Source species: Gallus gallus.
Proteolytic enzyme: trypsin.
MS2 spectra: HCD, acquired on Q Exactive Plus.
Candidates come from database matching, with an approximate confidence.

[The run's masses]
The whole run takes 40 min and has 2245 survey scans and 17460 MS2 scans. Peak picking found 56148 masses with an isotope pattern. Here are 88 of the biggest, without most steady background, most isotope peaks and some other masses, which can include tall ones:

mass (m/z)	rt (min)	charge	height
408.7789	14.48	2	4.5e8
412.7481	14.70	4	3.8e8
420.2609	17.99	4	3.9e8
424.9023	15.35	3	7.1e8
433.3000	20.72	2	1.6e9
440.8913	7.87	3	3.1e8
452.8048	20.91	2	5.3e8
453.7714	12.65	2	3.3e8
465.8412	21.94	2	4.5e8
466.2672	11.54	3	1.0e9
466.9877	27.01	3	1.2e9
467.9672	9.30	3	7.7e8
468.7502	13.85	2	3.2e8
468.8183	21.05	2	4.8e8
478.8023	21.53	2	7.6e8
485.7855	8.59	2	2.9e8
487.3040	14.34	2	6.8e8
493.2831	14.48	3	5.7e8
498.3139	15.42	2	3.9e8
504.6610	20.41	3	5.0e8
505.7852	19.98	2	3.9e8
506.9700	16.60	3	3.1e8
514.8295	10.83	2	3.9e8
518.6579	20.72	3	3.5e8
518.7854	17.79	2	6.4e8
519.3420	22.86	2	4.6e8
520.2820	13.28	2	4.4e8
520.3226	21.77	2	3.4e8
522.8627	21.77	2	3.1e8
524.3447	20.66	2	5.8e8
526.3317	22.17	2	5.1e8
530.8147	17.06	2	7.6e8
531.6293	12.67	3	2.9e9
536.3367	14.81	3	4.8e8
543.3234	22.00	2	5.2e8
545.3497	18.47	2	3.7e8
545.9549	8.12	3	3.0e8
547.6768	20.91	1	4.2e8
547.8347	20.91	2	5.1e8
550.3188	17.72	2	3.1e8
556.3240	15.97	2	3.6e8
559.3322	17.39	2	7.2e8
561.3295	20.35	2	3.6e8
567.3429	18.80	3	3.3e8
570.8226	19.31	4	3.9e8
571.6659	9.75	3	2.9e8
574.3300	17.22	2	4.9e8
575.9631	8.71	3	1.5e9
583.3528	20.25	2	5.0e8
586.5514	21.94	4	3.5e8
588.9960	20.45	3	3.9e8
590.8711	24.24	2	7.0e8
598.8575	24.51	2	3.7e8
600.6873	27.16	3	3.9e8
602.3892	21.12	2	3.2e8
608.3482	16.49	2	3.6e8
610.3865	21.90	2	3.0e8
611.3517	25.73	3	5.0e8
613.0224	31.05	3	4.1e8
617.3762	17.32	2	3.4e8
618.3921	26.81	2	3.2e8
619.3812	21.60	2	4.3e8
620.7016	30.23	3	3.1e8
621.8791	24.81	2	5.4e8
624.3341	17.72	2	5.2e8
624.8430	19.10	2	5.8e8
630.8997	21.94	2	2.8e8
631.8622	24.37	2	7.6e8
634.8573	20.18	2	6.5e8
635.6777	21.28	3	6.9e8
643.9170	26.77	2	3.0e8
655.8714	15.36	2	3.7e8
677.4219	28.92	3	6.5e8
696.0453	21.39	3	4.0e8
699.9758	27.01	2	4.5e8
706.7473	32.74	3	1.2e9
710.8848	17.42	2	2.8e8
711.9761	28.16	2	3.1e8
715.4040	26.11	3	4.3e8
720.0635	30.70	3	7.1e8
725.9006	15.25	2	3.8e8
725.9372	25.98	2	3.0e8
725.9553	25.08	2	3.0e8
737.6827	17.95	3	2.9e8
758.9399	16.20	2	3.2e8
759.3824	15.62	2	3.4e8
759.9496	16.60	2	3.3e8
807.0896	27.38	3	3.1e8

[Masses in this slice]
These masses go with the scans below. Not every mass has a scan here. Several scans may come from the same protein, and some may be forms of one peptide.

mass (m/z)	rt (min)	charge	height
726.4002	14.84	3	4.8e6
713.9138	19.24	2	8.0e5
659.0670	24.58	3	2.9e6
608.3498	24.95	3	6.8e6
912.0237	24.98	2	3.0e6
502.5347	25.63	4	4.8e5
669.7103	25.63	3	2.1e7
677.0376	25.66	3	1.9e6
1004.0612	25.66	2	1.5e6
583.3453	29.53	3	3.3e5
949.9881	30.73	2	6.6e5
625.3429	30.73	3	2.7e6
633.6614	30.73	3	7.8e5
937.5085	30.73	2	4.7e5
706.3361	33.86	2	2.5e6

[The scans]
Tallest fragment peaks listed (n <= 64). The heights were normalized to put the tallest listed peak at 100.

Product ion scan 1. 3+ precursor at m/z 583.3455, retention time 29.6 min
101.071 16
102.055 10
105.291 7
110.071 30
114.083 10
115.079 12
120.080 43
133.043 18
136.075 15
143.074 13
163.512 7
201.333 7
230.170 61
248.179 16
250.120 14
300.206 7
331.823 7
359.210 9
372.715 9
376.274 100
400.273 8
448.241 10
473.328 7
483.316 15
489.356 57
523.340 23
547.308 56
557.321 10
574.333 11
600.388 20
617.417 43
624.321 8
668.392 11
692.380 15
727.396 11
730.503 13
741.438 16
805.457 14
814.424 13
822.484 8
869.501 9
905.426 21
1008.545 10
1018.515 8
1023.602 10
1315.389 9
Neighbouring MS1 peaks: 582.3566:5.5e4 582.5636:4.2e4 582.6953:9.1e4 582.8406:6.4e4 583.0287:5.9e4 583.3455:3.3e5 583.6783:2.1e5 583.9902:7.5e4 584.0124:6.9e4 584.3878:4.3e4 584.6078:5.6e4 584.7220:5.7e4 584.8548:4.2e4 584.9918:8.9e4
Best candidate: (+229.16)-M(+15.99)AVPTC(+57.02)LLQLK(+229.16) 98%
Protein: COMM domain containing 9 (COMMD9, A0A8V1A988)
Assignments: y1 = 376.274, y2 = 489.356, y3 = 617.417, y4 = 730.503, b2 = 448.241, b3 = 547.308, b6 = 905.426, b7 = 1018.515, y3-NH3 = 600.388, b5-H2O = 727.396, imm. Q = 101.071, imm. C(cam) = 133.043, tag ion = 230.170

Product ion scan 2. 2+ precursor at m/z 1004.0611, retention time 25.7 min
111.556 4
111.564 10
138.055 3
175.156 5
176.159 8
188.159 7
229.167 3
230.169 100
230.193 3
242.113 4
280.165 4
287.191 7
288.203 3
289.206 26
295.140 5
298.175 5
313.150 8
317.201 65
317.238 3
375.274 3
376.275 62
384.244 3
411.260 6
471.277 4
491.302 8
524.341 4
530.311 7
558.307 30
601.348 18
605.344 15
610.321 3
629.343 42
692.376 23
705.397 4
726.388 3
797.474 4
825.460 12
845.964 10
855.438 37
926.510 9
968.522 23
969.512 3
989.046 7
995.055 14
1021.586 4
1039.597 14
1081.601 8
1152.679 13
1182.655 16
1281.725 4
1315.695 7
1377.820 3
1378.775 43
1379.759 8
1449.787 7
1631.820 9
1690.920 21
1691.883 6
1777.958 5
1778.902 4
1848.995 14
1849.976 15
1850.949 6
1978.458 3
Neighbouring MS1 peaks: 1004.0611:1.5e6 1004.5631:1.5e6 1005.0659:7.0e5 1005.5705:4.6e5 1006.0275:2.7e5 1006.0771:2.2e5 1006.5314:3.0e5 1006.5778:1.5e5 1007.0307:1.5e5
Best candidate: (+229.16)-SPGSAPVTLIYSNDK(+229.16) 99%
Protein: Ig-like domain-containing protein (A0A8V1A3B5)
Assignments: y1 = 376.275, y2 = 491.302, y3 = 605.344, y4 = 692.376, y5 = 855.438, y6 = 968.522, y7 = 1081.601, y8 = 1182.655, y9 = 1281.725, y10 = 1378.775, y14 = 1690.920, y14++ = 845.964, b1 = 317.201, b3 = 471.277, b4 = 558.307, b5 = 629.343, b7 = 825.460, b8 = 926.510, b9 = 1039.597, b10 = 1152.679, b9-H2O = 1021.586, a1 = 289.206, a4 = 530.311, a5 = 601.348, a7 = 797.474, prec-H2O++ = 995.055, int. PGS = 242.113, int. PVT-H2O = 280.165, int. PVT = 298.175, int. PGSA = 313.150, int. PVTL = 411.260, int. PVTLI = 524.341, tag ion = 230.169

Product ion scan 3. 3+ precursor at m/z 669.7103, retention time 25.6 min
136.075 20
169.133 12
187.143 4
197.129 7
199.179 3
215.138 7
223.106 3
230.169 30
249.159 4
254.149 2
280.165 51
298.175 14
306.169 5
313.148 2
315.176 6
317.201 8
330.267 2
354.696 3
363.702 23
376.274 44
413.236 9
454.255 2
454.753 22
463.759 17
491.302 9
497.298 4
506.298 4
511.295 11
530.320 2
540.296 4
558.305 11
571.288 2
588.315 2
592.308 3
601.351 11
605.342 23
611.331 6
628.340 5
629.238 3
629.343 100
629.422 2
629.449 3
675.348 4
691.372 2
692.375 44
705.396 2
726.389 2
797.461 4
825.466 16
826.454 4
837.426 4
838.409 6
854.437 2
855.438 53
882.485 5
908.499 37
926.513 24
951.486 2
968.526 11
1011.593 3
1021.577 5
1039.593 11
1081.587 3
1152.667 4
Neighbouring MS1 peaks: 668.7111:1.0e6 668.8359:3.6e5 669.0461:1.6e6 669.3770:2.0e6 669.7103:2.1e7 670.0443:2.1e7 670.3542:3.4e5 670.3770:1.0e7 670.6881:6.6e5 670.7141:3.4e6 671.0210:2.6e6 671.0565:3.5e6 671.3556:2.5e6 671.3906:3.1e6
Same neutral mass as scan 2, at another charge and at about the same time. The peaks in common include that scan's b9, b10, y1, y2, y3, y4, y5 and y6.
Best candidate: (+229.16)-SPGSAPVTLIYSNDK(+229.16) 99%
Protein: Ig-like domain-containing protein (A0A8V1A3B5)
Assignments: y1 = 376.274, y2 = 491.302, y3 = 605.342, y4 = 692.375, y5 = 855.438, y6 = 968.526, b1 = 317.201, b4 = 558.305, b5 = 629.343, b6 = 726.389, b7 = 825.466, b8 = 926.513, b9 = 1039.593, b10 = 1152.667, y3-NH3 = 588.315, y4-NH3 = 675.348, y5-H2O = 837.426, y5-NH3 = 838.409, y6-NH3 = 951.486, b4-H2O = 540.296, b5-H2O = 611.331, b8-H2O = 908.499, b9-H2O = 1021.577, a5 = 601.351, int. PV-CO = 169.133, int. TL-CO = 187.143, int. PV = 197.129, int. TL = 215.138, int. PVT-H2O = 280.165, int. PVT = 298.175, int. PGSA = 313.148, imm. Y = 136.075, tag ion = 230.169

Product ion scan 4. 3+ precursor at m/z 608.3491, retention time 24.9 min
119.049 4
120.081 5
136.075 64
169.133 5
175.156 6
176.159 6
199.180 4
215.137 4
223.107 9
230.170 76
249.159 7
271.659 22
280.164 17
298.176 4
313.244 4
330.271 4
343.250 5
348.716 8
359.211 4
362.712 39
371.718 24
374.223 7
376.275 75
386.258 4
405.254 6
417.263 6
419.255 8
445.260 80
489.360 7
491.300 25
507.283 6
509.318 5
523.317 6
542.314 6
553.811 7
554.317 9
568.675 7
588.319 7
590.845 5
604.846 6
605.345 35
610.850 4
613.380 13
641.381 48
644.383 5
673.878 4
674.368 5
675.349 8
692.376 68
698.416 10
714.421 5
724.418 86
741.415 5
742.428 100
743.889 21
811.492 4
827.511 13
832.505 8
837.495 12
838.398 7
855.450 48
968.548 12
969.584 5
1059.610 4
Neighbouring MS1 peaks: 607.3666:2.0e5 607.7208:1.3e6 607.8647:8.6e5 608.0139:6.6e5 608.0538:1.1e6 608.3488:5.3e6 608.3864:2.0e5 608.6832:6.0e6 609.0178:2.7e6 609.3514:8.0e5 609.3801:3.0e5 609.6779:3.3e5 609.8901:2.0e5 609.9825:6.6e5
Compared with scan 2, this peptide measures about 184.08 Da lighter. Shared peaks include scan 2's y1, y2, y3 and y4. Shifted by that mass: scan 2's b4 to 374.223 (b2 here), b5 to 445.260 (b3 here), b7 to 641.381 (b5 here), b8 to 742.428 (b6 here).
Best candidate: (+229.16)-GSAPVTLIYSNDK(+229.16) 99%
Protein: Ig-like domain-containing protein (A0A8V1A3B5)
Assignments: y1 = 376.275, y2 = 491.300, y3 = 605.345, y4 = 692.376, b2 = 374.223, b3 = 445.260, b4 = 542.314, b5 = 641.381, b6 = 742.428, y3-NH3 = 588.319, y4-H2O = 674.368, y4-NH3 = 675.349, b6-H2O = 724.418, b7-H2O = 837.495, a3 = 417.263, int. TL = 215.137, int. PVT-H2O = 280.164, int. PVT = 298.176, imm. Y = 136.075, tag ion = 230.170

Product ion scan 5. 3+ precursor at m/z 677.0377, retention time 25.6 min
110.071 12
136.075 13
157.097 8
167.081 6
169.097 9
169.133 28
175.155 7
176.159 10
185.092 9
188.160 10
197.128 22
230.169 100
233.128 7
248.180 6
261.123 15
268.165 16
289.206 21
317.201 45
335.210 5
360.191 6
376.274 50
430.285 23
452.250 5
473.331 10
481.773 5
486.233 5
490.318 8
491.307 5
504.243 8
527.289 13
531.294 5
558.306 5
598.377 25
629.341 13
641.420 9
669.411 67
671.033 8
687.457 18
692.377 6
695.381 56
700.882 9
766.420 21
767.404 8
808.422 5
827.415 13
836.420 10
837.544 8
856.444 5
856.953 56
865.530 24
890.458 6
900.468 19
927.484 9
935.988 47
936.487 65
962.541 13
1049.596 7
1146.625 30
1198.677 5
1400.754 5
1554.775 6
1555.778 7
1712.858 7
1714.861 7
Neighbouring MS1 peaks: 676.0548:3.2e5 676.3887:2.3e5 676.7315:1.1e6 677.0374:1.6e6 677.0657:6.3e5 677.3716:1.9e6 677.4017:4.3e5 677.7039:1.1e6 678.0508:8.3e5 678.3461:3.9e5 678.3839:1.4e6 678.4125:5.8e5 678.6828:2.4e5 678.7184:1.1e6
Best candidate: no peptide assigned

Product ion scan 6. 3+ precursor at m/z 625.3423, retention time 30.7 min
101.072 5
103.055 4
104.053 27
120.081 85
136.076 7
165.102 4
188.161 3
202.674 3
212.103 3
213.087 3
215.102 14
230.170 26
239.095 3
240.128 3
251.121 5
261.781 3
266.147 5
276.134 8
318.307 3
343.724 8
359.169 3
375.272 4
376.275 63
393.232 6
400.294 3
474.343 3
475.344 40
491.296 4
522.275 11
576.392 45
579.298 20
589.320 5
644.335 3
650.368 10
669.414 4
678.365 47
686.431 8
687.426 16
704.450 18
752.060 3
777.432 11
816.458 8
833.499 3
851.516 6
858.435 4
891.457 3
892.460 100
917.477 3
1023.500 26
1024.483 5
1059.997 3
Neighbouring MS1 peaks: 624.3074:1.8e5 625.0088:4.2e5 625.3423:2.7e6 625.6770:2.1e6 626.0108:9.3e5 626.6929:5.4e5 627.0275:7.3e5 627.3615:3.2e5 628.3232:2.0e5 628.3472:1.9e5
Best candidate: (+229.16)-YEGVVDMFQTVK(+229.16) 99%
Protein: Receptor-type tyrosine-protein phosphatase F (PTPRF, A0A8V0ZP13)
Assignments: y1 = 376.275, y2 = 475.344, y3 = 576.392, y4 = 704.450, y5 = 851.516, b1 = 393.232, b2 = 522.275, b3 = 579.298, b4 = 678.365, b5 = 777.432, b6 = 892.460, b7 = 1023.500, y4-NH3 = 687.426, y4-H2O++ = 343.724, y5-H2O = 833.499, a4 = 650.368, int. VD = 215.102, int. FQ = 276.134, imm. Q = 101.072, imm. M = 104.053, imm. F = 120.081, imm. Y = 136.076, tag ion = 230.170

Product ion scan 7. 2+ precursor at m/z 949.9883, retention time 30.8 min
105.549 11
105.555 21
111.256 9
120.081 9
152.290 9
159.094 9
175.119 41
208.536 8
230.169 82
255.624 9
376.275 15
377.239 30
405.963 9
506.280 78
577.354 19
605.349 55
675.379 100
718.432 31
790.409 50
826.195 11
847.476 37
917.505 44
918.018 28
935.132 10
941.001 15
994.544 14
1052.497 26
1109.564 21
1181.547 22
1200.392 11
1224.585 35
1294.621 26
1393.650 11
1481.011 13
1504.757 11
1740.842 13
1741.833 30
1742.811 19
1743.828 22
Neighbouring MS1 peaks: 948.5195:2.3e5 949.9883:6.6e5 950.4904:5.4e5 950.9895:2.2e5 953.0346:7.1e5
Best candidate: (+229.16)-FEVIEFDDGSGSVLR 99%
Protein: Receptor-type tyrosine-protein phosphatase F (PTPRF, A0A8V0ZP13)
Assignments: y1 = 175.119, y7 = 675.379, y8 = 790.409, y10 = 1052.497, y11 = 1181.547, y12 = 1294.621, b1 = 377.239, b2 = 506.280, b3 = 605.349, b4 = 718.432, b5 = 847.476, b6 = 994.544, b7 = 1109.564, b8 = 1224.585, a3 = 577.354, imm. F = 120.081, tag ion = 230.169

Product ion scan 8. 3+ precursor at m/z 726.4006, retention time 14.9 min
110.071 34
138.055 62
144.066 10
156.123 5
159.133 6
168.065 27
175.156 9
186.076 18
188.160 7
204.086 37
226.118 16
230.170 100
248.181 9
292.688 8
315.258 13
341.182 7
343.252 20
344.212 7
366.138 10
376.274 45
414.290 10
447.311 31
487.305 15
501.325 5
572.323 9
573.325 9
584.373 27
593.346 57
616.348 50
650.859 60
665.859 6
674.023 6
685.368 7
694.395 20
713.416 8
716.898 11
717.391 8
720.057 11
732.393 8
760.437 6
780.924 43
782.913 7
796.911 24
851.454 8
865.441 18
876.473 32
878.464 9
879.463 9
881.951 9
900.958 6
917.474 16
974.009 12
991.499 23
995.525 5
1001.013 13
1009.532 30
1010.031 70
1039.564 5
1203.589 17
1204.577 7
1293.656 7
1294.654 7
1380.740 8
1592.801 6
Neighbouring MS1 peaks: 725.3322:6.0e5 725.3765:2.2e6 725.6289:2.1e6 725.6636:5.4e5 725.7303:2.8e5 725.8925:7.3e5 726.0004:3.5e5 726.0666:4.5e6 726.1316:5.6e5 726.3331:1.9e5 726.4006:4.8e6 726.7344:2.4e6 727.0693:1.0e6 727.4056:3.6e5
Best candidate: (+229.16)-LASDK(+229.16)PDDYEHAK(+229.16) at M+1 99%
Protein: mRNA (guanine-N(7))-methyltransferase (RNMT, A0A8V0XB54)
Assignments: y1 = 376.274, y2 = 447.311, y3 = 584.373, y3++ = 292.688, y4 = 713.416, y5 = 876.473, y6 = 991.499, y8 = 1203.589, y9++ = 780.924, y11++ = 881.951, y12++ = 917.474, b1 = 343.252, b2 = 414.290, b3 = 501.325, b4 = 616.348, b5++ = 487.305, b7++ = 593.346, b8++ = 650.859, b9++ = 732.393, b10 = 1592.801, b10++ = 796.911, b11++ = 865.441, b12++ = 900.958, a1 = 315.258, prec-H2O+++ = 720.057, int. DK(+229.16)PD = 685.368, imm. H = 110.071, tag ion = 230.170

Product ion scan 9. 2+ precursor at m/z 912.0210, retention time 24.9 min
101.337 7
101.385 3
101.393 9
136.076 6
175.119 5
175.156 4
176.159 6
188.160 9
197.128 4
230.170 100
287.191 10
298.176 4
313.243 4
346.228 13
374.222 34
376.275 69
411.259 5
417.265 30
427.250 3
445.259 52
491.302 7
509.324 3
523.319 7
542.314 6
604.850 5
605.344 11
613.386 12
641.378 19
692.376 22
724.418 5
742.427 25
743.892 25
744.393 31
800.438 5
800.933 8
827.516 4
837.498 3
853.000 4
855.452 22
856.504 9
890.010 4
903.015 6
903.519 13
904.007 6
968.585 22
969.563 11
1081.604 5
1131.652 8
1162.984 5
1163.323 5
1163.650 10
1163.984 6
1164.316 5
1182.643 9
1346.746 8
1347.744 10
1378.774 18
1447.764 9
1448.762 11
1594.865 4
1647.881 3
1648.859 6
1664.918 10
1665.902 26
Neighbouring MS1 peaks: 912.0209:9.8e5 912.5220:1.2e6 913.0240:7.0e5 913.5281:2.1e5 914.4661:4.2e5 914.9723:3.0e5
Same neutral mass as scan 4, at another charge and at about the same time. The peaks in common include that scan's b3, b4, b5, b6, y1, y2, y3 and y4.
Best candidate: (+229.16)-GSAPVTLIYSNDK(+229.16) 99%
Protein: Ig-like domain-containing protein (A0A8V1A3B5)
Assignments: y1 = 376.275, y2 = 491.302, y3 = 605.344, y4 = 692.376, y7 = 1081.604, y8 = 1182.643, y10 = 1378.774, b1 = 287.191, b2 = 374.222, b3 = 445.259, b4 = 542.314, b5 = 641.378, b6 = 742.427, b8 = 968.585, b9 = 1131.652, b12 = 1447.764, b3-H2O = 427.250, b6-H2O = 724.418, b7-H2O = 837.498, a2 = 346.228, a3 = 417.265, a5 = 613.386, prec-H2O++ = 903.015, int. PV = 197.128, int. PVT = 298.176, int. PVTL = 411.259, imm. Y = 136.076, tag ion = 230.170, b12 M+1 = 1448.762

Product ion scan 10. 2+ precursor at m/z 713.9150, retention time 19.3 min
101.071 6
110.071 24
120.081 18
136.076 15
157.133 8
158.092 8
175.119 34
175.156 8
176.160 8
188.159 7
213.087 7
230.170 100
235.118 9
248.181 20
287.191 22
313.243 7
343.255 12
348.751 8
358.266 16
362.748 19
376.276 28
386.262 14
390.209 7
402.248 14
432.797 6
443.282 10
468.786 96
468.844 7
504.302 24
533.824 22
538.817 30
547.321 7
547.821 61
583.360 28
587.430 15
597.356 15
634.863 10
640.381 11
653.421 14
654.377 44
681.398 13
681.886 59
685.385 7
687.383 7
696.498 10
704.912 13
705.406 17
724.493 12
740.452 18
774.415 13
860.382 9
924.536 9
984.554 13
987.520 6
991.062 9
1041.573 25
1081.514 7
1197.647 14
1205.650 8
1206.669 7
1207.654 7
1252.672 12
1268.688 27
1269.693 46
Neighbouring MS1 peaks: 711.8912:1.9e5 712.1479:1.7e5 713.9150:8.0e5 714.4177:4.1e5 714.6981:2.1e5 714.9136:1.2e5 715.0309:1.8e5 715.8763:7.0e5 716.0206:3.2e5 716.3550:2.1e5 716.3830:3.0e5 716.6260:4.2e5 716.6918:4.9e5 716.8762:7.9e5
Best candidate: (+229.16)-GVGPLSPSIQSR 99%
Protein: Receptor-type tyrosine-protein phosphatase F (PTPRF, A0A8V0ZP13)
Assignments: y1 = 175.119, y3 = 390.209, y6 = 687.383, y7 = 774.415, y9 = 984.554, y10 = 1041.573, b1 = 287.191, b2 = 386.262, b3 = 443.282, b5 = 653.421, b6 = 740.452, b8 = 924.536, y1-NH3 = 158.092, a2 = 358.266, prec-H2O++ = 704.912, prec-NH3++ = 705.406, imm. Q = 101.071, tag ion = 230.170

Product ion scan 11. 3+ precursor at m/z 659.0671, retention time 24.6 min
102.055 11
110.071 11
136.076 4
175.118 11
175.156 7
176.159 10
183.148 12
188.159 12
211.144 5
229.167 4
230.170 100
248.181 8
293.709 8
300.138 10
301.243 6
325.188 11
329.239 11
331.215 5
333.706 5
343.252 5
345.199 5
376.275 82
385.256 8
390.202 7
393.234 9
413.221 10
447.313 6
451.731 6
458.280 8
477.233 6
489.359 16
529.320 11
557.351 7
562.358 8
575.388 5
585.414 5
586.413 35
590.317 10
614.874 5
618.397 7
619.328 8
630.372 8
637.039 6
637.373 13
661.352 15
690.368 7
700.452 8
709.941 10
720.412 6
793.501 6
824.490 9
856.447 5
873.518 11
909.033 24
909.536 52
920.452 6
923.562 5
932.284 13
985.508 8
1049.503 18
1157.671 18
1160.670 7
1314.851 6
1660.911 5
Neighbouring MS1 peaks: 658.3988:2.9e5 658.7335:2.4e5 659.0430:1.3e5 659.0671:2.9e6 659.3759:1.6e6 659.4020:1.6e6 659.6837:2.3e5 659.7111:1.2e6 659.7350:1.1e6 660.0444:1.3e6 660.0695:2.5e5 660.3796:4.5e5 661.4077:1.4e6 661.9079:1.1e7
Best candidate: (+229.16)-C(+57.02)SLAPLK(+229.16)EELK(+229.16) 99%
Protein: RNA N(6)-adenosine-methyltransferase METTL16 (METTL16, Q5ZIA0)
Assignments: y1 = 376.275, y2 = 489.359, y3 = 618.397, y7 = 1314.851, y10++ = 793.501, b1 = 390.202, b2 = 477.233, b3 = 590.317, b4 = 661.352, b7++ = 614.874, imm. E = 102.055, tag ion = 230.170

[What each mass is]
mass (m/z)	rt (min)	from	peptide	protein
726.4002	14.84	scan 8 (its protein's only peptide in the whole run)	(+229.16)-LASDK(+229.16)PDDYEHAK(+229.16) at M+1	RNMT (rests on one peptide)
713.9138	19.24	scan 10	(+229.16)-GVGPLSPSIQSR	PTPRF
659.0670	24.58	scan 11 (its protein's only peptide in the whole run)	(+229.16)-C(+57.02)SLAPLK(+229.16)EELK(+229.16)	METTL16 (rests on one peptide)
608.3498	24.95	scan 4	(+229.16)-GSAPVTLIYSNDK(+229.16)	Ig-like domain-containing protein (A0A8V1A3B5)
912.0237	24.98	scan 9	(+229.16)-GSAPVTLIYSNDK(+229.16)	Ig-like domain-containing protein (A0A8V1A3B5)
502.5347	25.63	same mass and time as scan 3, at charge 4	(+229.16)-SPGSAPVTLIYSNDK(+229.16)	Ig-like domain-containing protein (A0A8V1A3B5)
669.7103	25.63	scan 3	(+229.16)-SPGSAPVTLIYSNDK(+229.16)	Ig-like domain-containing protein (A0A8V1A3B5)
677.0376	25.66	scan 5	unlabelled	-
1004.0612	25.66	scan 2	(+229.16)-SPGSAPVTLIYSNDK(+229.16)	Ig-like domain-containing protein (A0A8V1A3B5)
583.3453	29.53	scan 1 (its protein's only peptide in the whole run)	(+229.16)-M(+15.99)AVPTC(+57.02)LLQLK(+229.16)	COMMD9 (rests on one peptide)
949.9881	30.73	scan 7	(+229.16)-FEVIEFDDGSGSVLR	PTPRF
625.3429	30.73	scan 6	(+229.16)-YEGVVDMFQTVK(+229.16)	PTPRF
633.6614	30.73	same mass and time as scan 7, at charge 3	(+229.16)-FEVIEFDDGSGSVLR	PTPRF
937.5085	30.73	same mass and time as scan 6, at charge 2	(+229.16)-YEGVVDMFQTVK(+229.16)	PTPRF
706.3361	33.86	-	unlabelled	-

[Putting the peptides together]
- Scans 2, 3, 4 and 9: 2 peptides of Ig-like domain-containing protein (A0A8V1A3B5). These scans cover residues 81-95 of its 192 residues.
- Scans 6, 7 and 10: 3 peptides of Receptor-type tyrosine-protein phosphatase F (PTPRF, A0A8V0ZP13). These scans cover residues 79-93, 1001-1012 and 1879-1890 of its 1925 residues.